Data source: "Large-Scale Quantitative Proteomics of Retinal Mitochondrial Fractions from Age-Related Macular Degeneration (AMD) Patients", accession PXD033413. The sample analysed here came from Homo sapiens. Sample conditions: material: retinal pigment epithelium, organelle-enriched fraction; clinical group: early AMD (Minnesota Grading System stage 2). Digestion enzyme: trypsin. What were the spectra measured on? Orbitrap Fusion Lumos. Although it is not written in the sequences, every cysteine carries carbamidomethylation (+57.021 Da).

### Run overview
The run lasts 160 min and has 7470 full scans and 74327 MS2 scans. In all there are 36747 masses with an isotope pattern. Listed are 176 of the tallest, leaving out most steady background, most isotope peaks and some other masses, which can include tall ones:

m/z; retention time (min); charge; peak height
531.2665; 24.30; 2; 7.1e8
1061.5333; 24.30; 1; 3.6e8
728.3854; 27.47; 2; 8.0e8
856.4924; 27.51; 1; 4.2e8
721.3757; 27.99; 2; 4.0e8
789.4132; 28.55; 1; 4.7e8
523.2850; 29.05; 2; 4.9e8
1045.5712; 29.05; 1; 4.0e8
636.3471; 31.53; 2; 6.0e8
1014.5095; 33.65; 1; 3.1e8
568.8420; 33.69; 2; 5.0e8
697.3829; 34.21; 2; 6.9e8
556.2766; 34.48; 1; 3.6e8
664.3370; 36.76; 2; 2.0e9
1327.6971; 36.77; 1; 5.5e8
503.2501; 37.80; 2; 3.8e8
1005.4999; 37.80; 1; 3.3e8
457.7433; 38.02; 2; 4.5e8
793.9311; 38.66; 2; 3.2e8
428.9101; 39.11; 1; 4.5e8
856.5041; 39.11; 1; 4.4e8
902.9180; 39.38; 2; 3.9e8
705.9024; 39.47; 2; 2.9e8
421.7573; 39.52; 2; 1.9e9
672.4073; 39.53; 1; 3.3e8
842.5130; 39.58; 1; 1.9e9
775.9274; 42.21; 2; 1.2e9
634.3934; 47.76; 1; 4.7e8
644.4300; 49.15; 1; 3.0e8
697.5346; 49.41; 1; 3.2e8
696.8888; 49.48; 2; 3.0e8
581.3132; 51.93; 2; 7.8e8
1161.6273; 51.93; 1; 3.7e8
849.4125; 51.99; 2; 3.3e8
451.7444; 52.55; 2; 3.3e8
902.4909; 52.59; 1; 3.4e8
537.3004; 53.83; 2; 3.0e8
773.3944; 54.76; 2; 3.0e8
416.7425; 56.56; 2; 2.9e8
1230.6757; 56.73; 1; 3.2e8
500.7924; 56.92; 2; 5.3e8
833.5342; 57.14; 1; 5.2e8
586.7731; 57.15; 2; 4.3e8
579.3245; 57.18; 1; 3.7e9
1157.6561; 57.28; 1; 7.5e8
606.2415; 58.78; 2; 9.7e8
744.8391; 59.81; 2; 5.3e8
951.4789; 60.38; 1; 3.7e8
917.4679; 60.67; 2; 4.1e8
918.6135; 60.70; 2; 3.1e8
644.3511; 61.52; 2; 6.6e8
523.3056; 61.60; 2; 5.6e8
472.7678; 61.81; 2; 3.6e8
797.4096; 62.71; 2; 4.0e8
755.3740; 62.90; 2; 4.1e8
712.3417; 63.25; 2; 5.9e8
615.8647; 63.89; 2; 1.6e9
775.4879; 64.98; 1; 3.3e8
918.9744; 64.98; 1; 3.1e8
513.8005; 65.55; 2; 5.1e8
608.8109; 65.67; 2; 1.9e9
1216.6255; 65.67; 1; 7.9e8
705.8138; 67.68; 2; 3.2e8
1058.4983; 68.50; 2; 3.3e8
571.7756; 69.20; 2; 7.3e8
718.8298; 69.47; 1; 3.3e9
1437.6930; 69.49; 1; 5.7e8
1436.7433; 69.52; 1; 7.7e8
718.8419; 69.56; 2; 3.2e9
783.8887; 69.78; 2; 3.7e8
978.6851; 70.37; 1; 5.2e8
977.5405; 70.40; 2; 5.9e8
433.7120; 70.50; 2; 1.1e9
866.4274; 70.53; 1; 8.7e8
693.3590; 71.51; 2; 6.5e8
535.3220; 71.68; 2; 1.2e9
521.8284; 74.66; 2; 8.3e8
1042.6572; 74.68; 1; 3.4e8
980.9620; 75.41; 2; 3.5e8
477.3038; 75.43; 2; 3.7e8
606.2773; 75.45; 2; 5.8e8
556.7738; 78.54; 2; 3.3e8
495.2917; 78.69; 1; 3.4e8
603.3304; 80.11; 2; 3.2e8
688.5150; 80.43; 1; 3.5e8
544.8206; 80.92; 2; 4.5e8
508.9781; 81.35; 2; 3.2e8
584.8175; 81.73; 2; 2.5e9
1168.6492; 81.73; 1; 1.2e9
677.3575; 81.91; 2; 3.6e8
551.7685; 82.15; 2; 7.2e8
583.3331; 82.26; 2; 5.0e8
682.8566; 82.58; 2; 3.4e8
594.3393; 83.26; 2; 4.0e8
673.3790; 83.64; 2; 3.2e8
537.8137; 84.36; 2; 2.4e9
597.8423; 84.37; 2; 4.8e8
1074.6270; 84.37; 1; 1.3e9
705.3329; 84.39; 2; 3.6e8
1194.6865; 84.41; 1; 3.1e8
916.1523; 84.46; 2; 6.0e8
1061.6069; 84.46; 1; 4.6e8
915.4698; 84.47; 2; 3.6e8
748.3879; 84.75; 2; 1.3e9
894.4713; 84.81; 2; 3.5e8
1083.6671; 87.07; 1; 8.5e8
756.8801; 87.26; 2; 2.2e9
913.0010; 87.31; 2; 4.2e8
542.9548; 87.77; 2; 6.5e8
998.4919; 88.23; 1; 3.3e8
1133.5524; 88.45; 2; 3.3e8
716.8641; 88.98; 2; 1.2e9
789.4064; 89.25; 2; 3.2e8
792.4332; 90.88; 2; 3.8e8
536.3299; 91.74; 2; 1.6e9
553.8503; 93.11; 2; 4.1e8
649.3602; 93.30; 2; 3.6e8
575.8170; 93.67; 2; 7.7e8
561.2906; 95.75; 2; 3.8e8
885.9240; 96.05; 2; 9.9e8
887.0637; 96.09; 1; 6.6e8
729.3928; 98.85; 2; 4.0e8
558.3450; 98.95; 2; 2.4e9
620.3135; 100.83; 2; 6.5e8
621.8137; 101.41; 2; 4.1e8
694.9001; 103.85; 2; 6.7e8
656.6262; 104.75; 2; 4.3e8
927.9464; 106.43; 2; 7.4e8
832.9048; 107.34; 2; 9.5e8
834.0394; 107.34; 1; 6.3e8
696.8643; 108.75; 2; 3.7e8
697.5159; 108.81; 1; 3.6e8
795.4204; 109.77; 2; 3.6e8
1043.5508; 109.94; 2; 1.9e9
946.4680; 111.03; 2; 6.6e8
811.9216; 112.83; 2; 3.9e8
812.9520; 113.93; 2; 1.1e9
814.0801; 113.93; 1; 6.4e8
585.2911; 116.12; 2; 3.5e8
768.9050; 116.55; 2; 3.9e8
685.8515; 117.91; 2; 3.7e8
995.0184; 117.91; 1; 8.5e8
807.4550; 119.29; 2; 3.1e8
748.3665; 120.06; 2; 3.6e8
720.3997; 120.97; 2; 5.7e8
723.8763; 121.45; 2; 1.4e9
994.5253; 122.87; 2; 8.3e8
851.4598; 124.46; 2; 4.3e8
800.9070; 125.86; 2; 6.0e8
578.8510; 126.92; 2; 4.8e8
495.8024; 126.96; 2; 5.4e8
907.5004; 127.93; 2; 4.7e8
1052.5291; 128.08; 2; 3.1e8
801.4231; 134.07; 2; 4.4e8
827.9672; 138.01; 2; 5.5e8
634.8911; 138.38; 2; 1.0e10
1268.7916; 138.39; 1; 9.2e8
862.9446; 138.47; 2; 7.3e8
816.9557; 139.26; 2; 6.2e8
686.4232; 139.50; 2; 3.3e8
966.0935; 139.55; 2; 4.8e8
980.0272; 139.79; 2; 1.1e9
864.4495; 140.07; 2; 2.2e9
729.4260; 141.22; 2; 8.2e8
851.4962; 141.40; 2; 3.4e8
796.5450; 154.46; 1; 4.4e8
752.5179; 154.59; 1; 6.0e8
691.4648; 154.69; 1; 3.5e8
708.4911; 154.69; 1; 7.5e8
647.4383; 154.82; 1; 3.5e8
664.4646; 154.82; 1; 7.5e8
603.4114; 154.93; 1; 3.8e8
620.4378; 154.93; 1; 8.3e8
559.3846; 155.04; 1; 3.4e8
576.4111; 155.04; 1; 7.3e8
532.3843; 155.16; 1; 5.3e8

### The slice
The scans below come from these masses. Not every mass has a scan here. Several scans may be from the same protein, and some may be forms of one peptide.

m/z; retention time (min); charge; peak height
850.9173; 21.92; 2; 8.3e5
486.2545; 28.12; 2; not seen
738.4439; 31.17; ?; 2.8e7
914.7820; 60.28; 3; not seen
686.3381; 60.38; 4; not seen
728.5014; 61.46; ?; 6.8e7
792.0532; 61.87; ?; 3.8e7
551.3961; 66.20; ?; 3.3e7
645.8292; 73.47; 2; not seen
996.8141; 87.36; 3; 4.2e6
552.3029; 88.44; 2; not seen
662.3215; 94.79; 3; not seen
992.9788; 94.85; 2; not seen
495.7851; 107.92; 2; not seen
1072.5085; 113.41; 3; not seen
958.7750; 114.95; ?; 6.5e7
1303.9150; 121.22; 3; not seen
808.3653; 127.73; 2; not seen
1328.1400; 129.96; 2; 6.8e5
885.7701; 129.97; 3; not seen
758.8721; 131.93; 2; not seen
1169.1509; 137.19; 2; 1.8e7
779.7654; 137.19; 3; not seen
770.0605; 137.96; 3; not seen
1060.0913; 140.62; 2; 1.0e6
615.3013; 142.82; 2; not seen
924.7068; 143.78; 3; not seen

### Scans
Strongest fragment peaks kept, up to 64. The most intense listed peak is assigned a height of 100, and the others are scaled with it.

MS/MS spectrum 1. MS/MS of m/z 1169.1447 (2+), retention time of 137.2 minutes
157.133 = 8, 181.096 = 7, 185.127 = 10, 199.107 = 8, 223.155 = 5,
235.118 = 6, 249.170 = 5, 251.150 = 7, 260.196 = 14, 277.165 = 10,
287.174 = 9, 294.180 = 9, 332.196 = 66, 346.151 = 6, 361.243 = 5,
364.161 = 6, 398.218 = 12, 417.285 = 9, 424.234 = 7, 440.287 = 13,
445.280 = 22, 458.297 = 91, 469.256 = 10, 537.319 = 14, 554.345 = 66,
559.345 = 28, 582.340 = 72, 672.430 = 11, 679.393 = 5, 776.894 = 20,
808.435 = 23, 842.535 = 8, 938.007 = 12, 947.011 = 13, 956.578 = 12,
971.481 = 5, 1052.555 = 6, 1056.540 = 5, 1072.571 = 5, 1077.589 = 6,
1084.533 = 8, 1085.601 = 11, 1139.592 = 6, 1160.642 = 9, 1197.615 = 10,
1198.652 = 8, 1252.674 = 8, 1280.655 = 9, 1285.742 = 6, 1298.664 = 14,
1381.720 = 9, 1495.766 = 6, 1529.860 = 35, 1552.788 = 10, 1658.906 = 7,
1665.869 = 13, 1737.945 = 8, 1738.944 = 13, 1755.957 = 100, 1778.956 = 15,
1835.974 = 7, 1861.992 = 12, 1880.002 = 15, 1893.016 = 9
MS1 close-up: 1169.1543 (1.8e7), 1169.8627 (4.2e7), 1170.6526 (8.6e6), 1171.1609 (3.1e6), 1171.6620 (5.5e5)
Peak annotations:
| m/z | ion |
|---|---|
| 260.196 | y2 +LK |
| 361.243 | y3 +T |
| 458.297 | y4 +P |
| 559.345 | y5 +T |
| 672.430 | y6 +L |
| 842.535 | y8 +GL |
| 956.578 | y9 +N |
| 1285.742 | y12 +SIE |
| 1529.860 | y14 +PF |
| 1658.906 | y15 +E |
| 1755.957 | y16 +P |
| 1893.016 | y17 +H |
| 947.011 | y17 2+ |
| 185.127 | b2 +AI |
| 332.196 | b3 +F |
| 445.280 | b4 +L |
| 582.340 | b5 +H |
| 679.393 | b6 +P |
| 808.435 | b7 +E |
| 1052.555 | b9 +PF |
| 1139.592 | b10 +S |
| 1252.674 | b11 +I |
| 1381.720 | b12 +E |
| 1495.766 | b13 +N |
| 1552.788 | b14 +G |
| 776.894 | b14 2+ |
| 1665.869 | b15 +L |
| 1778.956 | b16 +L |
| 1880.002 | b17 +T |
| 440.287 | y4-H2O |
| 1737.945 | y16-H2O |
| 1738.944 | y16-NH3 |
| 938.007 | y17-H2O 2+ |
| 1861.992 | b17-H2O |
| 157.133 | a2 |
| 417.285 | a4 |
| 554.345 | a5 |
| 1160.642 | precursor-NH3 2+ |
| 181.096 | int(TP-H2O) |
| 199.107 | int(TP) |
| 223.155 | int(LH-CO) |
| 235.118 | int(HP) |
| 251.150 | int(LH) |
| 346.151 | int(HPE-H2O) |
| 364.161 | int(HPE) |
| 398.218 | int(FLH) |
Proposed peptide: AIFLHPEPFSIENGLLTPTLK 0.99
Protein: Long-chain-fatty-acid--CoA ligase 5 (ACSL5, Q9ULC5)

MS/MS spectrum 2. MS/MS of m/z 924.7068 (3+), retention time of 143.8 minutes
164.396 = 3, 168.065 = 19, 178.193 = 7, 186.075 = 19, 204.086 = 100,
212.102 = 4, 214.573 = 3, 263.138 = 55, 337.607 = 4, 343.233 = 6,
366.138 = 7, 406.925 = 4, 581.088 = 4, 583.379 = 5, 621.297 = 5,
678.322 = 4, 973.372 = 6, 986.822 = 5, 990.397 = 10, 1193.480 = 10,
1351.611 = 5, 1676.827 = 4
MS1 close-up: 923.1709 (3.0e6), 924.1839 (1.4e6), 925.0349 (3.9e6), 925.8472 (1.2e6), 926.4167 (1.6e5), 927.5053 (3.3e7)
Peak annotations: no assignments
Proposed peptide: none found

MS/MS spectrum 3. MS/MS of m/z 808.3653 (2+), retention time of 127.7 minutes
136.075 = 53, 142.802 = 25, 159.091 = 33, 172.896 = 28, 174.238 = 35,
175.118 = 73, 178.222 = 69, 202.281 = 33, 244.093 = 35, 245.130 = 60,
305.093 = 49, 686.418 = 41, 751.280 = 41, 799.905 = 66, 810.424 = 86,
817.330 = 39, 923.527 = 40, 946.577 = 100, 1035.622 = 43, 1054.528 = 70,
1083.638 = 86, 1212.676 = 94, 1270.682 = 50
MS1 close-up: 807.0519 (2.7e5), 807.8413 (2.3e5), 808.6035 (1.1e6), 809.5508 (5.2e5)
Peak annotations:
| m/z | ion |
|---|---|
| 175.118 | y1 +R |
| 810.424 | y6 |
| 1054.528 | y8 +MI |
| 305.093 | a3 |
| 136.075 | Imm-Y |
Proposed peptide: GCDTQMIYDMLLR 0.90
Protein: Cyclic nucleotide-gated channel beta-3 (CNGB3, Q9NQW8)
Probably co-isolated: CSGVEHFILEVIGR, charge 2, m/z 808.41; its peaks: y6 686.418, b7 817.330, y8 946.577, y9 1083.638, y10 1212.676

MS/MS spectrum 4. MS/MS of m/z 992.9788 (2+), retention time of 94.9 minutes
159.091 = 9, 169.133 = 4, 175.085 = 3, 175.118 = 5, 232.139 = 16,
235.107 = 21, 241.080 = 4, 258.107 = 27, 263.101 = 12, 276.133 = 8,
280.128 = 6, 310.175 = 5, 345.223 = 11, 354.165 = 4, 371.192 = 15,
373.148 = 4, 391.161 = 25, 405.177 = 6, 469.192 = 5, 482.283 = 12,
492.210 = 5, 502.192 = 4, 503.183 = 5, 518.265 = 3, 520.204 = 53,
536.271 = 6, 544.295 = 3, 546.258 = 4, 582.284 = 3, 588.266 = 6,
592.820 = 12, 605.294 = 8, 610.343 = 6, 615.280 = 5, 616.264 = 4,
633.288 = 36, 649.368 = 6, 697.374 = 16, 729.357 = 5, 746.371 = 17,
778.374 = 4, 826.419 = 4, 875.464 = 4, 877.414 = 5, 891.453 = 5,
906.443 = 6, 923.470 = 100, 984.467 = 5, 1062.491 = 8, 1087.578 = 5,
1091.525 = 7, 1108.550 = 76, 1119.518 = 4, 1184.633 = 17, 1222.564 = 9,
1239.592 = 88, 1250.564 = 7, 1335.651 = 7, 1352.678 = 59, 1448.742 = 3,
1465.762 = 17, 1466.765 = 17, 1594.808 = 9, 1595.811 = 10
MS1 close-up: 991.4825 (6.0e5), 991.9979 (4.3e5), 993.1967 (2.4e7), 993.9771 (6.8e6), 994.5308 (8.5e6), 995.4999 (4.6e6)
Peak annotations:
| m/z | ion |
|---|---|
| 175.118 | y1 +R |
| 232.139 | y2 +G |
| 345.223 | y3 +L |
| 482.283 | y4 +H |
| 610.343 | y5 +Q |
| 697.374 | y6 +S |
| 826.419 | y7 +E |
| 923.470 | y8 +P |
| 1108.550 | y10 +NA |
| 1239.592 | y11 +M |
| 1352.678 | y12 +L |
| 1465.762 | y13 +L |
| 1594.808 | y14 +E |
| 263.101 | b2 +DF |
| 391.161 | b3 +Q |
| 520.204 | b4 +E |
| 633.288 | b5 +L |
| 746.371 | b6 +L |
| 877.414 | b7 +M |
| 1062.491 | b9 +NA |
| 906.443 | y8-NH3 |
| 1091.525 | y10-NH3 |
| 546.258 | y10-NH3 2+ |
| 1222.564 | y11-NH3 |
| 1335.651 | y12-NH3 |
| 1448.742 | y13-NH3 |
| 373.148 | b3-H2O |
| 502.192 | b4-H2O |
| 503.183 | b4-NH3 |
| 615.280 | b5-H2O |
| 616.264 | b5-NH3 |
| 235.107 | a2 |
| 492.210 | a4 |
| 605.294 | a5 |
| 984.467 | precursor-NH3 2+ |
| 258.107 | int(QE) |
| 276.133 | int(FQ) |
| 371.192 | int(QEL) |
| 405.177 | int(FQE) |
| 518.265 | int(FQEL) |
| 1466.765 | y13 iso1 |
| 1595.811 | y14 iso1 |
Proposed peptide: DFQELLMNAPESQHLGR 0.99
Protein: Retinal-specific phospholipid-transporting ATPase ABCA4 (ABCA4, P78363)
Probably co-isolated: KPEDWDEEM(+15.99)DGEWEPPVIQNPEYK, charge 3, m/z 992.76; its peaks: y2 310.175, y4 536.271, y6 778.374, y7 891.453, y9 1087.578, y10 1184.633

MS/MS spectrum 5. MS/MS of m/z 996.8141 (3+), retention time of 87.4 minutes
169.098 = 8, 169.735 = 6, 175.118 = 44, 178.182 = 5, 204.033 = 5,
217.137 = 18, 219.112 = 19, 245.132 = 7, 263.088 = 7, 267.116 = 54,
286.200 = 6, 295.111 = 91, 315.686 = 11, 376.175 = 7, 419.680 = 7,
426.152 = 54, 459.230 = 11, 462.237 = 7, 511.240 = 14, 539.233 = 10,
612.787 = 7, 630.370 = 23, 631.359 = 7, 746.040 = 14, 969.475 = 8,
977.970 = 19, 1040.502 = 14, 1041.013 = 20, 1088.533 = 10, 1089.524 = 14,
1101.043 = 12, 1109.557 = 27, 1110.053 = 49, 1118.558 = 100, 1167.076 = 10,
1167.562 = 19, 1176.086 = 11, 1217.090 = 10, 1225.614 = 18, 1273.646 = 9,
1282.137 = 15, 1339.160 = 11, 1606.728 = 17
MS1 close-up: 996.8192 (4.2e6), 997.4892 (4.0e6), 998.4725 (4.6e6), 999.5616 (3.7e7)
Peak annotations:
| m/z | ion |
|---|---|
| 175.118 | y1 +R |
| 630.370 | y5 |
| 315.686 | y5 2+ |
| 977.970 | y18 2+ |
| 1118.558 | y21 2+ +PAI |
| 1176.086 | y22 2+ +D |
| 1225.614 | y23 2+ +V |
| 1282.137 | y24 2+ +I |
| 295.111 | b2 +YM |
| 426.152 | b3 +M |
| 539.233 | b4 +I |
| 1041.013 | b20 2+ |
| 969.475 | y18-NH3 2+ |
| 1109.557 | y21-H2O 2+ |
| 1110.053 | y21-NH3 2+ |
| 1167.076 | y22-H2O 2+ |
| 1167.562 | y22-NH3 2+ |
| 1217.090 | y23-NH3 2+ |
| 1273.646 | y24-NH3 2+ |
| 1339.160 | y25-NH3 2+ |
| 267.116 | a2 |
| 511.240 | a4 |
| 169.098 | int(PA) |
| 217.137 | int(MI-CO) |
| 245.132 | int(MI) |
| 263.088 | int(MM) |
| 376.175 | int(MMI) |
Proposed peptide: YMMIVDPAISSSGPAGSYRPYDEGLRR 0.90
Protein: Lysosomal alpha-glucosidase (GAA, P10253)

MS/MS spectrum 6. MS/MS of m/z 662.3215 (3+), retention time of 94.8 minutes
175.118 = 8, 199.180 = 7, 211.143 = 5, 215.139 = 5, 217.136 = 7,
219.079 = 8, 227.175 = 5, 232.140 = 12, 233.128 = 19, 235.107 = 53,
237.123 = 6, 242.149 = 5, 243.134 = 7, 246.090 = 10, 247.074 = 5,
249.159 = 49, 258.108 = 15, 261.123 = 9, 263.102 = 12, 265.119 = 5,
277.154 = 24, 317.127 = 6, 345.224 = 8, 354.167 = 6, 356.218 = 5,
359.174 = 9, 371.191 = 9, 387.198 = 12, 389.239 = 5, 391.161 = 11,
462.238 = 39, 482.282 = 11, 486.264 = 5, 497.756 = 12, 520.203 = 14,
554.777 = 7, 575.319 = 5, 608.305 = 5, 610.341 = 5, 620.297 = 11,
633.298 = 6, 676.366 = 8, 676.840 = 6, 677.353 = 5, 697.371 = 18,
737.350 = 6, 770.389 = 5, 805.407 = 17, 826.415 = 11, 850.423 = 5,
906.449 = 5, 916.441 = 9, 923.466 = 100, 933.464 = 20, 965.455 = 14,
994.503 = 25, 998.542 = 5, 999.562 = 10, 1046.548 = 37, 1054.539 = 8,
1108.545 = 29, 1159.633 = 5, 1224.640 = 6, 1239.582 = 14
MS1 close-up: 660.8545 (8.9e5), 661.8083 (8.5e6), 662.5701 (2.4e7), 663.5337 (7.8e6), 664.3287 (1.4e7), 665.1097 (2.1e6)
Same neutral mass as scan 4, in a different charge state and at about the same time. The peaks in common include scan 4's y3, y4, y5, y6, y7, y8, y10 and y11.
Peak annotations:
| m/z | ion |
|---|---|
| 175.118 | y1 +R |
| 232.140 | y2 +G |
| 345.224 | y3 +L |
| 482.282 | y4 +H |
| 610.341 | y5 +Q |
| 697.371 | y6 +S |
| 826.415 | y7 +E |
| 923.466 | y8 +P |
| 462.238 | y8 2+ |
| 994.503 | y9 +A |
| 497.756 | y9 2+ |
| 1108.545 | y10 +N |
| 554.777 | y10 2+ |
| 1239.582 | y11 +M |
| 620.297 | y11 2+ |
| 676.840 | y12 2+ +L |
| 263.102 | b2 +DF |
| 391.161 | b3 +Q |
| 520.203 | b4 +E |
| 233.128 | y4-NH3 2+ |
| 906.449 | y8-NH3 |
| 235.107 | a2 |
| 199.180 | int(LL-CO) |
| 215.139 | int(EL-CO) |
| 227.175 | int(LL) |
| 243.134 | int(EL) |
| 246.090 | int(MN) |
| 258.108 | int(QE) |
| 317.127 | int(MNA) |
| 356.218 | int(ELL) |
| 359.174 | int(LMN) |
| 371.191 | int(QEL) |
Proposed peptide: DFQELLMNAPESQHLGR 0.99
Protein: Retinal-specific phospholipid-transporting ATPase ABCA4 (ABCA4, P78363)

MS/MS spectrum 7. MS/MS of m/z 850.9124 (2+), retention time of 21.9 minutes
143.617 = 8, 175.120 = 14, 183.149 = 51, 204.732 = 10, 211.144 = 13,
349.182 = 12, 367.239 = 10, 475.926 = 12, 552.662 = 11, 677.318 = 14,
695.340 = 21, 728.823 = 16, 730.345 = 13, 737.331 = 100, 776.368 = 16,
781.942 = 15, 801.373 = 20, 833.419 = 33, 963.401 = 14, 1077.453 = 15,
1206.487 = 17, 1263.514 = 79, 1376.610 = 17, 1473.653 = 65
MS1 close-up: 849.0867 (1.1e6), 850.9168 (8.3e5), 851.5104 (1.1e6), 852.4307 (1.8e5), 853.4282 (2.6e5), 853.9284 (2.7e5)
Peak annotations:
| m/z | ion |
|---|---|
| 175.120 | y1 +R |
| 349.182 | y3 +SS |
| 963.401 | y8 |
| 1077.453 | y9 +N |
| 1206.487 | y10 +E |
| 1263.514 | y11 +G |
| 1376.610 | y12 +I |
| 1473.653 | y13 +P |
| 737.331 | y13 2+ |
| 801.373 | y14 2+ +K |
| 728.823 | y13-NH3 2+ |
| 211.144 | b2-NH3 |
Proposed peptide: VKPIGENNENEQSSR 0.99
Protein: Cyclic nucleotide-gated channel beta-3 (CNGB3, Q9NQW8)

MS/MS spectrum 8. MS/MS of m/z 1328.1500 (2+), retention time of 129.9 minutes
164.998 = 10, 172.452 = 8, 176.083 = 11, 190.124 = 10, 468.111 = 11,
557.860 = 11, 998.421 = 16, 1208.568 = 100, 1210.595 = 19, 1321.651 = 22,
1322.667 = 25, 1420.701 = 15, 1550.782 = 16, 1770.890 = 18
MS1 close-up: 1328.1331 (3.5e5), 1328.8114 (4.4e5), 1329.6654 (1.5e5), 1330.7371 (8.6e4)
Peak annotations:
| m/z | ion |
|---|---|
| 998.421 | y8 |
| 1208.568 | y10 +PI |
| 1321.651 | y11 +L |
| 1420.701 | y12 +V |
Proposed peptide: TIIDNTDLGYEVLPINTQYEGMR 0.60
Protein: Mitochondrial outer membrane protein SLC25A46 (SLC25A46, Q96AG3), if the peptide is right

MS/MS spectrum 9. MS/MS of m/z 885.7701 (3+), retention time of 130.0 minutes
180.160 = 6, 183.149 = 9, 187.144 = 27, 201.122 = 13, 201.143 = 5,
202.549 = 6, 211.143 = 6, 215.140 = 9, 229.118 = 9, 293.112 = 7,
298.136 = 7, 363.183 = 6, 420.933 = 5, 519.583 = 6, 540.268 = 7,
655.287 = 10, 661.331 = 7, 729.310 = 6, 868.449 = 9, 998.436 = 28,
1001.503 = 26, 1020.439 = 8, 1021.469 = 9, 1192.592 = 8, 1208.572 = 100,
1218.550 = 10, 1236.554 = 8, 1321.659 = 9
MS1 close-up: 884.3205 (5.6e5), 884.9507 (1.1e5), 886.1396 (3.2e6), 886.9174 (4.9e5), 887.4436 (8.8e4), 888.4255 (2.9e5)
Peak annotations:
| m/z | ion |
|---|---|
| 363.183 | y3 +GMR |
| 655.287 | y5 +YE |
| 998.436 | y8 +NTQ |
| 1208.572 | y10 +PI |
| 1321.659 | y11 +L |
| 661.331 | y11 2+ |
| 215.140 | b2 +TI |
| 540.268 | b5-NH3 |
| 868.449 | b8-H2O |
| 1218.550 | b11-NH3 |
| 187.144 | a2 |
| 183.149 | int(LP-CO) |
| 201.122 | int(ID-CO) |
| 211.143 | int(LP) |
| 229.118 | int(ID) |
| 293.112 | int(YE) |
Proposed peptide: TIIDNTDLGYEVLPINTQYEGMR 0.90
Protein: Mitochondrial outer membrane protein SLC25A46 (SLC25A46, Q96AG3)

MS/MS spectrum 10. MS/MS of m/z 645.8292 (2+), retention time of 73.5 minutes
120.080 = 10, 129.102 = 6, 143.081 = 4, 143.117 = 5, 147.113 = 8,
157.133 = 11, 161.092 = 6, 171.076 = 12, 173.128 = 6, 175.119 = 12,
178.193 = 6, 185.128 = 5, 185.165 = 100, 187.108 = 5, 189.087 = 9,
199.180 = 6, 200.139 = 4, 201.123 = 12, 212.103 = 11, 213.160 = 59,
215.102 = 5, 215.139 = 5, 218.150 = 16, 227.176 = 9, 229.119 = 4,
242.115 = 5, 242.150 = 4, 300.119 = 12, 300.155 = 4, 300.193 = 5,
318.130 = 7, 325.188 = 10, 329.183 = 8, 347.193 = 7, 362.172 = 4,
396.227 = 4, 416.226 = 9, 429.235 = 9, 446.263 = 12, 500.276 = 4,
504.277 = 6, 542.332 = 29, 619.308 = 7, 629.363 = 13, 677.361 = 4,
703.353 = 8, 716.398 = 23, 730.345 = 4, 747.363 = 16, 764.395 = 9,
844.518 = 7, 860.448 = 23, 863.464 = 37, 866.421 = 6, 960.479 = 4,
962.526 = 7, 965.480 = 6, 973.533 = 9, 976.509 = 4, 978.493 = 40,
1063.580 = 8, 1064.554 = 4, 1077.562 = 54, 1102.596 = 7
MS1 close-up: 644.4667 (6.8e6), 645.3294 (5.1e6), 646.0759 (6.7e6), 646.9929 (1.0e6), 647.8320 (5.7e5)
Peak annotations:
| m/z | ion |
|---|---|
| 175.119 | y1 +R |
| 504.277 | y4 +LTD |
| 619.308 | y5 +D |
| 747.363 | y6 +Q |
| 860.448 | y7 +L |
| 973.533 | y8 +I |
| 189.087 | b2 +ST |
| 318.130 | b3 +E |
| 171.076 | b2-H2O |
| 300.119 | b3-H2O |
| 161.092 | a2 |
Proposed peptide: STEILQDLTDR 0.99
Protein: Retinal-specific phospholipid-transporting ATPase ABCA4 (ABCA4, P78363)
Probably co-isolated: VIVDFSSPNIAK, charge 2, m/z 645.36; its peaks: y1 147.113, b2 213.160, y2 218.150, y5 542.332, y6 629.363, y7 716.398, y8 863.464, y9 978.493, y10 1077.562

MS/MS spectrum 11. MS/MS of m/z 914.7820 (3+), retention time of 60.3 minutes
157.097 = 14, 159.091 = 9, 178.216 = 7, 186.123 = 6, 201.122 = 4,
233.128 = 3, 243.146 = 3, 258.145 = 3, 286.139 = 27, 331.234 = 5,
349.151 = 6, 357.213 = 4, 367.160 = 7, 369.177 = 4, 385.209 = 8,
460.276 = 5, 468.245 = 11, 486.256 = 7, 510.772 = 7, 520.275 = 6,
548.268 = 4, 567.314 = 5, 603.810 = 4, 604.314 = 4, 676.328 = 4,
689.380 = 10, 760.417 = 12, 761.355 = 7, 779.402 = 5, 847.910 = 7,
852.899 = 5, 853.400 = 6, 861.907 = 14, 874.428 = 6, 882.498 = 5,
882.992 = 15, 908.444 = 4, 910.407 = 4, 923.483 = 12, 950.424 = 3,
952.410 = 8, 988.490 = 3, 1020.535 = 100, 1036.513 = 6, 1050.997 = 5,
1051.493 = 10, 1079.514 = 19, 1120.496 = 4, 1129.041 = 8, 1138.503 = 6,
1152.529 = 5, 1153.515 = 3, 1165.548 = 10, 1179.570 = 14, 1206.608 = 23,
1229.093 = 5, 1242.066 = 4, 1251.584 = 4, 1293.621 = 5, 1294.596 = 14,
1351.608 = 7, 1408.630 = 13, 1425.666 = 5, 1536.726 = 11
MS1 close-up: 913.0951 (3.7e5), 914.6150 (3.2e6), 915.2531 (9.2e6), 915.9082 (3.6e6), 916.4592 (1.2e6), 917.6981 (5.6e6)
Peak annotations:
| m/z | ion |
|---|---|
| 331.234 | y3 +AIK |
| 460.276 | y4 +E |
| 689.380 | y7 +GTA |
| 760.417 | y8 +A |
| 923.483 | y9 +Y |
| 1020.535 | y10 +P |
| 510.772 | y10 2+ |
| 1206.608 | y11 +W |
| 603.810 | y11 2+ |
| 1050.997 | y19 2+ |
| 1079.514 | y20 2+ +G |
| 1129.041 | y21 2+ +V |
| 1179.570 | y22 2+ +T |
| 1229.093 | y23 2+ +V |
| 1293.621 | y24 2+ +E |
| 157.097 | b2 +GV |
| 286.139 | b3 +E |
| 385.209 | b4 +V |
| 486.256 | b5 +T |
| 779.402 | b8 +VGH |
| 908.444 | b9 +E |
| 1036.513 | b10 +Q |
| 1165.548 | b11 +E |
| 1294.596 | b12 +E |
| 1351.608 | b13 +G |
| 1408.630 | b14 +G |
| 1536.726 | b15 +K |
| 861.907 | b16 2+ +W |
| 1242.066 | b24 2+ |
| 468.245 | b5-H2O |
| 567.314 | b6-H2O |
| 852.899 | b16-H2O 2+ |
| 853.400 | b16-NH3 2+ |
| 258.145 | a3 |
| 357.213 | a4 |
| 186.123 | int(GK) |
| 201.122 | int(VT) |
| 243.146 | int(GGK) |
| 159.091 | Imm-W |
| 604.314 | y11 2+ iso1 |
| 1051.493 | y19 2+ iso1 |
Proposed peptide: GVEVTVGHEQEEGGKWPYAGTAEAIK 0.99
Protein: Glutamine amidotransferase-like class 1 domain-containing protein 3, mitochondrial (GATD3, P0DPI2)

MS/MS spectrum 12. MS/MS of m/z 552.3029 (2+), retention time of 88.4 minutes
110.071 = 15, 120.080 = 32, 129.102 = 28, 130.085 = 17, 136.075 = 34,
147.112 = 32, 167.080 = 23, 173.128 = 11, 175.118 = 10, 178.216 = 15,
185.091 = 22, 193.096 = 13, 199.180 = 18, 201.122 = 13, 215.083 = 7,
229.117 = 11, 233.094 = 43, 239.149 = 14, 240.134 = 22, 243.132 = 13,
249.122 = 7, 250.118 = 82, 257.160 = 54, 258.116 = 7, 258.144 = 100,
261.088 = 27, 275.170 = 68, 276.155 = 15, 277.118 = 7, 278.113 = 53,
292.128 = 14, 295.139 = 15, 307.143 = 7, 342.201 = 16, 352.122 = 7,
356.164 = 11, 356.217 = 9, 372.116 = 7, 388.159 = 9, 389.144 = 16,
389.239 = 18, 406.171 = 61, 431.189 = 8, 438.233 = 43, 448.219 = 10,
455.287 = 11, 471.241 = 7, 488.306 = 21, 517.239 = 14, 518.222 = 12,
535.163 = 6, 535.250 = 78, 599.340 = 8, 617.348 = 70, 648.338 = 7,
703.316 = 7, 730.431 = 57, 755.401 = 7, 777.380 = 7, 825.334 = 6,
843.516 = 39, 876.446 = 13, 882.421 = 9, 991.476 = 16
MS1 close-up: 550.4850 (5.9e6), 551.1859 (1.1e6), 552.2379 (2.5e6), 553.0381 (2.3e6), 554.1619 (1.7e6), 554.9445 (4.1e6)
Peak annotations:
| m/z | ion |
|---|---|
| 147.112 | y1 +K |
| 276.155 | y2 +E |
| 389.239 | y3 +I |
| 488.306 | y4 +V |
| 617.348 | y5 +E |
| 730.431 | y6 +I |
| 843.516 | y7 +L |
| 261.088 | b2 +EM |
| 129.102 | y1-H2O |
| 130.085 | y1-NH3 |
| 258.144 | y2-H2O |
| 599.340 | y5-H2O |
| 356.164 | b3-H2O |
| 233.094 | a2 |
| 342.201 | int(IEV) |
| 356.217 | int(LIE) |
| 455.287 | int(LIEV) |
| 471.241 | int(EVIE) |
Proposed peptide: EMLIEVIEK 0.99
Protein: AP-3 complex subunit beta-1 (AP3B1, O00203)

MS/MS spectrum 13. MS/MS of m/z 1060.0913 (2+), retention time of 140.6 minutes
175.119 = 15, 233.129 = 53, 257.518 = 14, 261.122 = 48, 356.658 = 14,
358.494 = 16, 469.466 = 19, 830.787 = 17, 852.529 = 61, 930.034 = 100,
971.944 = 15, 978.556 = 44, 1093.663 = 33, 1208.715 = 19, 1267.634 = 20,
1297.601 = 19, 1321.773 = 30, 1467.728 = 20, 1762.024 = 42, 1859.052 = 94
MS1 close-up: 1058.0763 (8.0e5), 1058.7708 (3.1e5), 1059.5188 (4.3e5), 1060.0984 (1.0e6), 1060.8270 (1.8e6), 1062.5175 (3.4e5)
Peak annotations:
| m/z | ion |
|---|---|
| 175.119 | y1 +R |
| 852.529 | y8 |
| 1093.663 | y10 +LQ |
| 1208.715 | y11 +D |
| 1321.773 | y12 +L |
| 1762.024 | y16 |
| 1859.052 | y17 +P |
| 930.034 | y17 2+ |
| 978.556 | y18 2+ +P |
| 261.122 | b2 +YP |
| 1267.634 | b11 |
| 233.129 | a2 |
Proposed peptide: YPPPTELLDLQPLPVSALR 0.90
Protein: U5 small nuclear ribonucleoprotein 200 kDa helicase (SNRNP200, O75643)

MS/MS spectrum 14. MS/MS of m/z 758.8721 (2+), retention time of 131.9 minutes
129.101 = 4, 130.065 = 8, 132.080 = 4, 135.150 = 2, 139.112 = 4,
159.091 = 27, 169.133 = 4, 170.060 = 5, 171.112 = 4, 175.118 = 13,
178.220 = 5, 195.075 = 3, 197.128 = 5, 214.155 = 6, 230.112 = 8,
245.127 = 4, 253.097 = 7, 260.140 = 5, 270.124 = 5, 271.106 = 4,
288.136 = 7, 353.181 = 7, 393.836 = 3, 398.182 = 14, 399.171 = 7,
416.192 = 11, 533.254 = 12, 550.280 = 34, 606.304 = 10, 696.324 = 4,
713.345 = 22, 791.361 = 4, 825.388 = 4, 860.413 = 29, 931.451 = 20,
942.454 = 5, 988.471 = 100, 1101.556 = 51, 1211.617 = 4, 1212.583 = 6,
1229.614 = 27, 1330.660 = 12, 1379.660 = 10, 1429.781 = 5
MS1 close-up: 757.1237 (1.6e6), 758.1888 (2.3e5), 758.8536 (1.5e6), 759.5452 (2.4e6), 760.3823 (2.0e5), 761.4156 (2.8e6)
Peak annotations:
| m/z | ion |
|---|---|
| 175.118 | y1 +R |
| 550.280 | y4 +PFM |
| 713.345 | y5 +Y |
| 860.413 | y6 +F |
| 931.451 | y7 +A |
| 988.471 | y8 +G |
| 1101.556 | y9 +L |
| 1229.614 | y10 +Q |
| 1330.660 | y11 +T |
| 288.136 | b2 +WT |
| 416.192 | b3 +Q |
| 533.254 | y4-NH3 |
| 696.324 | y5-NH3 |
| 1212.583 | y10-NH3 |
| 270.124 | b2-H2O |
| 398.182 | b3-H2O |
| 399.171 | b3-NH3 |
| 260.140 | a2 |
| 171.112 | int(LG) |
| 230.112 | int(TQ) |
| 245.127 | int(PF) |
| 159.091 | Imm-W |
Proposed peptide: WTQLGAFYPFMR 0.99
Protein: Lysosomal alpha-glucosidase (GAA, P10253)

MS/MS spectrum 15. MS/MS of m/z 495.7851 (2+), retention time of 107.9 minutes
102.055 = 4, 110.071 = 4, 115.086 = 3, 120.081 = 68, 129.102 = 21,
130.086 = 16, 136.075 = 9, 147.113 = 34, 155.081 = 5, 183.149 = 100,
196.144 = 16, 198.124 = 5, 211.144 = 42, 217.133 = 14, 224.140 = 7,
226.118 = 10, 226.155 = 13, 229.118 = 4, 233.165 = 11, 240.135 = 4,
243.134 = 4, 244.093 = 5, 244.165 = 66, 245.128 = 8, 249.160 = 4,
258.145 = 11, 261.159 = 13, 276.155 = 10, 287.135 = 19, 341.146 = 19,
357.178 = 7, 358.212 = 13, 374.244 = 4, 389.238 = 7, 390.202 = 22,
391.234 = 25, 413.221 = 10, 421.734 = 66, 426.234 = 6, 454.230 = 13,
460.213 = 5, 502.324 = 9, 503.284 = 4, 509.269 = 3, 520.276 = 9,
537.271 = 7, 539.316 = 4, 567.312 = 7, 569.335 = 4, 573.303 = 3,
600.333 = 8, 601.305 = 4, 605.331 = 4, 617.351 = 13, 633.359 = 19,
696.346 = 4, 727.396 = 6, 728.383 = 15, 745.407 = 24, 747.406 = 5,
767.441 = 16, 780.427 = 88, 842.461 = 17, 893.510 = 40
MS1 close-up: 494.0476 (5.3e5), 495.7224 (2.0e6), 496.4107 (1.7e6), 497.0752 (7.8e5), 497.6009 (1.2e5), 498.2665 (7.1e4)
Peak annotations:
| m/z | ion |
|---|---|
| 147.113 | y1 +K |
| 244.165 | y2 +P |
| 391.234 | y3 +F |
| 520.276 | y4 +E |
| 633.359 | y5 +L |
| 780.427 | y6 +F |
| 893.510 | y7 +L |
| 211.144 | b2 +PL |
| 358.212 | b3 +F |
| 600.333 | b5 +LE |
| 747.406 | b6 +F |
| 129.102 | y1-H2O |
| 130.086 | y1-NH3 |
| 226.155 | y2-H2O |
| 183.149 | a2 |
| 217.133 | int(FP-CO) |
| 233.165 | int(LF-CO) |
| 243.134 | int(LE) |
| 245.128 | int(FP) |
| 261.159 | int(LF) |
| 374.244 | int(LFL) |
| 390.202 | int(FLE) |
| 503.284 | int(LFLE) |
| 537.271 | int(FLEF) |
| 102.055 | Imm-E |
| 120.081 | Imm-F |
Proposed peptide: PLFLEFPK 0.99
Protein: Lysosomal alpha-glucosidase (GAA, P10253)

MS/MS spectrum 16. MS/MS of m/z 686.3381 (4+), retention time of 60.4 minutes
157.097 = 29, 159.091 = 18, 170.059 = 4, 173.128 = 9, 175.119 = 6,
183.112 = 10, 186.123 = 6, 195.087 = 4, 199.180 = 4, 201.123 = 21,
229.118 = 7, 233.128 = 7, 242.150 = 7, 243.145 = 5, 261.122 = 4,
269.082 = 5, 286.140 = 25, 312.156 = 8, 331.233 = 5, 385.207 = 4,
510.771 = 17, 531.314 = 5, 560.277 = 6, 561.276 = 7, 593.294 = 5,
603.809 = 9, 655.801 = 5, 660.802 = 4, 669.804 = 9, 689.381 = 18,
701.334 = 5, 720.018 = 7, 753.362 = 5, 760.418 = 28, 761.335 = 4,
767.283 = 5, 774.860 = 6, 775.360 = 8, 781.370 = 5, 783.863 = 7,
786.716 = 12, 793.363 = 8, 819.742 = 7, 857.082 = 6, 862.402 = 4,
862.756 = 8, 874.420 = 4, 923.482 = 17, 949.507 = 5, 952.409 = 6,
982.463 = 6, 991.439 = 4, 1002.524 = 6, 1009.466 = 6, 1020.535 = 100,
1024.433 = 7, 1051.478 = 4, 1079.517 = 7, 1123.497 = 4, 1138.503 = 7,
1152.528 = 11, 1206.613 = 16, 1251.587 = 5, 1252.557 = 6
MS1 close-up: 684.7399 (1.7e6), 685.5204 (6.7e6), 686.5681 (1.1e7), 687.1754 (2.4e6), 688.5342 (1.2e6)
The same neutral mass as scan 11, at another charge and at about the same time. The peaks in common include scan 11's y7, y8, y9, y10, y10 2+, y11, y11 2+ and y20 2+.
Peak annotations:
| m/z | ion |
|---|---|
| 331.233 | y3 +AIK |
| 531.314 | y5 +AE |
| 689.381 | y7 +GT |
| 760.418 | y8 +A |
| 923.482 | y9 +Y |
| 1020.535 | y10 +P |
| 510.771 | y10 2+ |
| 1206.613 | y11 +W |
| 603.809 | y11 2+ |
| 982.463 | y18 2+ |
| 1079.517 | y20 2+ +GH |
| 720.018 | y20 3+ |
| 786.716 | y22 3+ +TV |
| 819.742 | y23 3+ +V |
| 862.756 | y24 3+ +E |
| 157.097 | b2 +GV |
| 286.140 | b3 +E |
| 385.207 | b4 +V |
| 1002.524 | y10-H2O |
| 173.128 | int(VT-CO) |
| 183.112 | int(VT-H2O) |
| 186.123 | int(GK) |
| 195.087 | int(GH) |
| 201.123 | int(VT) |
| 229.118 | int(VE) |
| 233.128 | int(PY-CO) |
| 243.145 | int(GGK) |
| 261.122 | int(PY) |
| 159.091 | Imm-W |
Proposed peptide: GVEVTVGHEQEEGGKWPYAGTAEAIK 0.90
Protein: Glutamine amidotransferase-like class 1 domain-containing protein 3, mitochondrial (GATD3, P0DPI2)

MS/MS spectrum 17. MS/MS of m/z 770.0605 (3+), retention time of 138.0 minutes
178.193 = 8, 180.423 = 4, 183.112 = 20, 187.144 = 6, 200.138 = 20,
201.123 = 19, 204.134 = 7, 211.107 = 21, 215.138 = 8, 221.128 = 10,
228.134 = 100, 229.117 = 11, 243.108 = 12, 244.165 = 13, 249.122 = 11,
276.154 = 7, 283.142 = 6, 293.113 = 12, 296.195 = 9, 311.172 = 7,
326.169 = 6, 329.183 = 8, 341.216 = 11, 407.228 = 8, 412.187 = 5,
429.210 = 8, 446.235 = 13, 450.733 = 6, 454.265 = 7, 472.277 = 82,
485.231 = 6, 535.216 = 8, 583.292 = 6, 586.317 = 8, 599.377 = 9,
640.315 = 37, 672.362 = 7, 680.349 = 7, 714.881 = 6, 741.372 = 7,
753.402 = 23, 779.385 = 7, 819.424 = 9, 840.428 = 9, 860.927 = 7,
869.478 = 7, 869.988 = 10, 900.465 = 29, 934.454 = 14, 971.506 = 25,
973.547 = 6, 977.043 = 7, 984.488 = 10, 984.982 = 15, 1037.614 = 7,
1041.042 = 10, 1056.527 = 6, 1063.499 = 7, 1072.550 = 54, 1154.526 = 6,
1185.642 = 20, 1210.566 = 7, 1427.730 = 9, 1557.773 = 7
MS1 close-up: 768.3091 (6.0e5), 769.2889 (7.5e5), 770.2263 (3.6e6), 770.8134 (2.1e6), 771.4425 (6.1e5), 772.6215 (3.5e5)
Peak annotations:
| m/z | ion |
|---|---|
| 204.134 | y2 +GK |
| 446.235 | y5 +NGA |
| 583.292 | y6 +H |
| 640.315 | y7 +G |
| 753.402 | y8 +L |
| 900.465 | y9 +F |
| 450.733 | y9 2+ |
| 971.506 | y10 +A |
| 1072.550 | y11 +T |
| 1185.642 | y12 +I |
| 1427.730 | y14 +NQ |
| 984.488 | y18 2+ |
| 228.134 | b2 +LN |
| 341.216 | b3 +I |
| 429.210 | y5-NH3 |
| 211.107 | b2-NH3 |
| 200.138 | a2 |
| 187.144 | int(IT-CO) |
| 215.138 | int(IT) |
| 221.128 | int(TF-CO) |
| 243.108 | int(NQ) |
| 249.122 | int(TF) |
| 293.113 | int(YE) |
| 311.172 | int(NIT-H2O) |
| 329.183 | int(NIT) |
| 412.187 | int(TFY) |
| 485.231 | int(ENQI) |
| 535.216 | int(YENQ) |
| 984.982 | y18 2+ iso1 |
Proposed peptide: LNITFYENQITAFLGHNGAGK 0.99
Protein: Retinal-specific phospholipid-transporting ATPase ABCA4 (ABCA4, P78363)

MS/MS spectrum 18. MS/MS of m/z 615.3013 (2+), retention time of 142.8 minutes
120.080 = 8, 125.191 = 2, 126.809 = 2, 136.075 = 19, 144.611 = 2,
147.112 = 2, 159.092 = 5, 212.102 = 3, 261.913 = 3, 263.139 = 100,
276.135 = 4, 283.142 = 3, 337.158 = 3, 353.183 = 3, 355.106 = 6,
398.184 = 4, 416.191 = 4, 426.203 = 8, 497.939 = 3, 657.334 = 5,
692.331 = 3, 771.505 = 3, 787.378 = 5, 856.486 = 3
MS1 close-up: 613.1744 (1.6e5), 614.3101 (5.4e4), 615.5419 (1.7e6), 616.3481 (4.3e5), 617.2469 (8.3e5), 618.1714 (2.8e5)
Compared with scan 14, this peptide measures about 287.14 Da lighter. Shared peaks include scan 14's b3. Moved by the same mass: scan 14's y4 to 263.139 (y2 here), y5 to 426.203 (y3 here).
Peak annotations:
| m/z | ion |
|---|---|
| 263.139 | y2 +PF |
| 426.203 | y3 +Y |
| 416.191 | b3 +WTQ |
| 657.334 | b6 +LGA |
| 398.184 | b3-H2O |
| 787.378 | b7-NH3 |
| 276.135 | int(GAF) |
| 120.080 | Imm-F |
| 136.075 | Imm-Y |
| 159.092 | Imm-W |
Proposed peptide: WTQLGAFYPF 0.80
Protein: Lysosomal alpha-glucosidase (GAA, P10253), if the peptide is right

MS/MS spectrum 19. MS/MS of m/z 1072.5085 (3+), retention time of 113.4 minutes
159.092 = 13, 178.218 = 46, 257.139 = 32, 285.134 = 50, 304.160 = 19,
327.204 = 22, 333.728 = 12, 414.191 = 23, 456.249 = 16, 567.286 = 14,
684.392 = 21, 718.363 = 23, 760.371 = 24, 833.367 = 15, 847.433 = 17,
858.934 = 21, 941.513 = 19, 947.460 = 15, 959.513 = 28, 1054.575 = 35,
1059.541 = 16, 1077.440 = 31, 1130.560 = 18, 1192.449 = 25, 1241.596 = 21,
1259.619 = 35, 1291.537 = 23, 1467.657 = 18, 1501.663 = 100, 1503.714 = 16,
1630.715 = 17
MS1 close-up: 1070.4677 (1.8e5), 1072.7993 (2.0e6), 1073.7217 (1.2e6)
Peak annotations:
| m/z | ion |
|---|---|
| 304.160 | y2 +ER |
| 833.367 | y7 |
| 1077.440 | y9 +ED |
| 1192.449 | y10 +D |
| 1291.537 | y11 +V |
| 1501.663 | y13 +PI |
| 1630.715 | y14 +E |
| 285.134 | b2 +HF |
| 760.371 | b6 |
| 1059.541 | b8 +WI |
| 1130.560 | b9 +A |
| 1259.619 | b10 +E |
| 414.191 | b3-H2O |
| 1241.596 | b10-H2O |
| 257.139 | a2 |
| 327.204 | int(PTK) |
| 159.092 | Imm-W |
Proposed peptide: HFFLSQWIAEPTKEPIVDEDDDVAEER 0.90
Protein: Retinal-specific phospholipid-transporting ATPase ABCA4 (ABCA4, P78363)

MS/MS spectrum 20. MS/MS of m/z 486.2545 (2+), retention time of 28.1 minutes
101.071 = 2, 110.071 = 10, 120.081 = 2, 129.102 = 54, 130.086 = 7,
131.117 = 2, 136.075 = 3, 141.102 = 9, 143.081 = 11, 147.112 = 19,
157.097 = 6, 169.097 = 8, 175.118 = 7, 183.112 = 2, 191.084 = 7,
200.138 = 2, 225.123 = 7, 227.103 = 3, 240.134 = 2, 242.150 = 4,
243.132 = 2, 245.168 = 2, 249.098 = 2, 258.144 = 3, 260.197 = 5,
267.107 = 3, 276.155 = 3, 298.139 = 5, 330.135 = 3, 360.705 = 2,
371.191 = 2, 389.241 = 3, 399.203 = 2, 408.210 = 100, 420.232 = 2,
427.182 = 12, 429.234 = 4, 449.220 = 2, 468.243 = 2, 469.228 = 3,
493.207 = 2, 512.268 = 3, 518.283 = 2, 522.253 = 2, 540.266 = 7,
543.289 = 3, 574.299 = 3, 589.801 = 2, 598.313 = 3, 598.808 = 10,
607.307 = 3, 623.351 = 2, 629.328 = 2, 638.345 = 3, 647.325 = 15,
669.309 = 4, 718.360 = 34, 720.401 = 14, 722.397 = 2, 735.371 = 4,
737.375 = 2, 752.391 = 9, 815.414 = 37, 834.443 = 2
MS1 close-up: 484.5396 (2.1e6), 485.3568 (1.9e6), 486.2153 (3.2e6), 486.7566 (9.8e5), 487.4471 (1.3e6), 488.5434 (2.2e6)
Peak annotations:
| m/z | ion |
|---|---|
| 147.112 | y1 +K |
| 276.155 | y2 +E |
| 389.241 | y3 +I |
| 518.283 | y4 +E |
| 647.325 | y5 +E |
| 718.360 | y6 +A |
| 815.414 | y7 +P |
| 408.210 | y7 2+ |
| 157.097 | b2 +GV |
| 130.086 | y1-NH3 |
| 258.144 | y2-H2O |
| 399.203 | y7-H2O 2+ |
| 129.102 | a2 |
| 141.102 | int(PA-CO) |
| 169.097 | int(PA) |
| 225.123 | int(EI-H2O) |
| 243.132 | int(EI) |
| 298.139 | int(PAE) |
| 427.182 | int(PAEE) |
| 540.266 | int(PAEEI) |
| 669.309 | int(PAEEIE) |
Proposed peptide: GVPAEEIEK 0.99
Protein: Retinal-specific phospholipid-transporting ATPase ABCA4 (ABCA4, P78363)

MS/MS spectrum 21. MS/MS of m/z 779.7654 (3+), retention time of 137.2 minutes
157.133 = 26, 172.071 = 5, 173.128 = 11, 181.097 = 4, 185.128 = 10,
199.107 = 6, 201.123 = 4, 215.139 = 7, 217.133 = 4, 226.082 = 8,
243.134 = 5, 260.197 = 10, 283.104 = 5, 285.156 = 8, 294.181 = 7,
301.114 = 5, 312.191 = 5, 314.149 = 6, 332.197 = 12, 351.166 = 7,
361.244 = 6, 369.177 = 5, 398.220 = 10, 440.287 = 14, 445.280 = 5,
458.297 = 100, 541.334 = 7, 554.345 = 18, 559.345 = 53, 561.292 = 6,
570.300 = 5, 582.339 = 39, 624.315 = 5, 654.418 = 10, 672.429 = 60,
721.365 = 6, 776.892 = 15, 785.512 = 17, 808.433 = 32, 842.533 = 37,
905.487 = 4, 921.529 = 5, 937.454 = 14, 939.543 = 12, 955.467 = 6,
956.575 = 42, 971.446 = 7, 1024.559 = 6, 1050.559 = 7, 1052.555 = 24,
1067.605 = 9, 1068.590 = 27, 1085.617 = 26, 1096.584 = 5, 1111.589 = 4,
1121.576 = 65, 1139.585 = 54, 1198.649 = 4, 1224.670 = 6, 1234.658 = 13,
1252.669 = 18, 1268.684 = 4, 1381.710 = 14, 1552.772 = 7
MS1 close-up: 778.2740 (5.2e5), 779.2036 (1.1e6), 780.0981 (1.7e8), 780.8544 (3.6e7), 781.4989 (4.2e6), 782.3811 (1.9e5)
The same neutral mass as scan 1, in a different charge state and at about the same time. Shared peaks include scan 1's b14 2+, y2, y3, y4, y5, y6, y8 and y9.
Peak annotations:
| m/z | ion |
|---|---|
| 260.197 | y2 +LK |
| 361.244 | y3 +T |
| 458.297 | y4 +P |
| 559.345 | y5 +T |
| 672.429 | y6 +L |
| 785.512 | y7 +L |
| 842.533 | y8 +G |
| 956.575 | y9 +N |
| 1085.617 | y10 +E |
| 185.128 | b2 +AI |
| 332.197 | b3 +F |
| 445.280 | b4 +L |
| 582.339 | b5 +H |
| 808.433 | b7 +PE |
| 905.487 | b8 +P |
| 1052.555 | b9 +F |
| 1139.585 | b10 +S |
| 570.300 | b10 2+ |
| 1252.669 | b11 +I |
| 1381.710 | b12 +E |
| 1552.772 | b14 +NG |
| 776.892 | b14 2+ |
| 440.287 | y4-H2O |
| 541.334 | y5-H2O |
| 654.418 | y6-H2O |
| 939.543 | y9-NH3 |
| 1067.605 | y10-H2O |
| 1068.590 | y10-NH3 |
| 1121.576 | b10-H2O |
| 561.292 | b10-H2O 2+ |
| 1234.658 | b11-H2O |
| 157.133 | a2 |
| 554.345 | a5 |
| 1024.559 | a9 |
| 1111.589 | a10 |
| 1224.670 | a11 |
| 172.071 | int(NG) |
| 173.128 | int(SI-CO) |
| 181.097 | int(TP-H2O) |
| 199.107 | int(TP) |
| 201.123 | int(SI) |
| 215.139 | int(LT) |
| 243.134 | int(IE) |
| 283.104 | int(ENG-H2O) |
| 285.156 | int(NGL) |
| 294.181 | int(LTP-H2O) |
| 301.114 | int(ENG) |
| 312.191 | int(LTP) |
| 398.220 | int(FLH) |
Proposed peptide: AIFLHPEPFSIENGLLTPTLK 0.99
Protein: Long-chain-fatty-acid--CoA ligase 5 (ACSL5, Q9ULC5)

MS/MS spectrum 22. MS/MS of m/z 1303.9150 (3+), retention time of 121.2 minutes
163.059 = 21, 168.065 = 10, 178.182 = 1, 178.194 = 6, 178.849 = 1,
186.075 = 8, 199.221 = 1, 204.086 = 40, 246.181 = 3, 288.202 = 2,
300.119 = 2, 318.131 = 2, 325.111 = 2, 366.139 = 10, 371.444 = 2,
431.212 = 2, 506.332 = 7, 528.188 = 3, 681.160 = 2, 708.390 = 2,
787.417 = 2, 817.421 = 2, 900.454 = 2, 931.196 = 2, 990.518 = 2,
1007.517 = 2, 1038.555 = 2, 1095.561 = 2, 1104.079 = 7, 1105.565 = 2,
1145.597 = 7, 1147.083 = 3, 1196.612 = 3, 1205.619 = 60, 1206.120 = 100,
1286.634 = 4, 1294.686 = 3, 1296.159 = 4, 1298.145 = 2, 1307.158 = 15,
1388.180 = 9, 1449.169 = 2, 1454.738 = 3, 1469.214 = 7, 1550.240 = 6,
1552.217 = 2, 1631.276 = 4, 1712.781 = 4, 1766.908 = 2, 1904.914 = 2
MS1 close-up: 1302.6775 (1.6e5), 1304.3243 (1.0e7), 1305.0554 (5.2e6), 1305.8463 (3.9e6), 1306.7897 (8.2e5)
Peak annotations:
| m/z | ion |
|---|---|
| 246.181 | y2 +VK |
| 506.332 | y4 +FL |
| 708.390 | y6 +SD |
| 318.131 | b3 +STE |
| 431.212 | b4 +I |
| 900.454 | b8 |
| 300.119 | b3-H2O |
| 168.065 | ox HexNAc-2H2O |
| 186.075 | ox HexNAc-H2O |
| 204.086 | ox HexNAc |
| 366.139 | ox HexHexNAc |
| 528.188 | ox Hex2HexNAc |
| 1104.079 | Y0 2+ |
| 1205.619 | Y1 2+ |
| 1307.158 | Y2 2+ |
| 1388.180 | Y3 2+ |
| 1469.214 | Y4 2+ |
| 1550.240 | Y5 2+ |
| 1206.120 | Y1 2+ iso1 |
Proposed peptide: STEILQDLTDRN(+1702.58)ISDFLVK 0.90
Protein: Retinal-specific phospholipid-transporting ATPase ABCA4 (ABCA4, P78363)

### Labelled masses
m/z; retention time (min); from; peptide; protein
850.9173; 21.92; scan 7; VKPIGENNENEQSSR; CNGB3
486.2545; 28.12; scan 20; GVPAEEIEK; ABCA4
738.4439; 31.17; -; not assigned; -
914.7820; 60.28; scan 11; GVEVTVGHEQEEGGKWPYAGTAEAIK; GATD3
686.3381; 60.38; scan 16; GVEVTVGHEQEEGGKWPYAGTAEAIK; GATD3
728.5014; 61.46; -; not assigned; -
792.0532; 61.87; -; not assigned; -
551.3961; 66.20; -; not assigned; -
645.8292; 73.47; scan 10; STEILQDLTDR; ABCA4
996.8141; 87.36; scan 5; YMMIVDPAISSSGPAGSYRPYDEGLRR; GAA
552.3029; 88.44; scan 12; EMLIEVIEK; AP3B1
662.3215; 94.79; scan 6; DFQELLMNAPESQHLGR; ABCA4
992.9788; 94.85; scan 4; DFQELLMNAPESQHLGR; ABCA4
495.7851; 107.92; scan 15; PLFLEFPK; GAA
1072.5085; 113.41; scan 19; HFFLSQWIAEPTKEPIVDEDDDVAEER; ABCA4
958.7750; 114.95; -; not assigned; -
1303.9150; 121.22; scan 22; STEILQDLTDRN(+1702.58)ISDFLVK; ABCA4
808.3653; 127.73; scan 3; GCDTQMIYDMLLR; CNGB3
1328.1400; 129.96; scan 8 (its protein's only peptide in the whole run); TIIDNTDLGYEVLPINTQYEGMR (uncertain); SLC25A46, if the peptide is right (rests on one peptide)
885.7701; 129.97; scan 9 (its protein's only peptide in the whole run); TIIDNTDLGYEVLPINTQYEGMR; SLC25A46 (rests on one peptide)
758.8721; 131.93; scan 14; WTQLGAFYPFMR; GAA
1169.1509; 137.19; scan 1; AIFLHPEPFSIENGLLTPTLK; ACSL5
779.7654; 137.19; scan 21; AIFLHPEPFSIENGLLTPTLK; ACSL5
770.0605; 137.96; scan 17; LNITFYENQITAFLGHNGAGK; ABCA4
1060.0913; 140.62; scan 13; YPPPTELLDLQPLPVSALR; SNRNP200
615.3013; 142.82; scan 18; WTQLGAFYPF (uncertain); GAA, if the peptide is right
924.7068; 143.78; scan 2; not assigned; -

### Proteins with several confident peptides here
- Scans 3 and 7: 2 peptides of Cyclic nucleotide-gated channel beta-3 (CNGB3, Q9NQW8). These scans cover residues 11-25 and 527-539 of its 809 residues.
- Scans 4, 6, 10, 17, 19, 20 and 22: 6 peptides of Retinal-specific phospholipid-transporting ATPase ABCA4 (ABCA4, P78363). These scans cover residues 108-124, 949-969, 1518-1536, 1899-1925 and 2041-2049 of its 2273 residues.
- Scans 5, 14 and 15: 3 peptides of Lysosomal alpha-glucosidase (GAA, P10253). These scans cover residues 438-464, 661-672 and 726-733 of its 952 residues. Scan 18 may belong here too.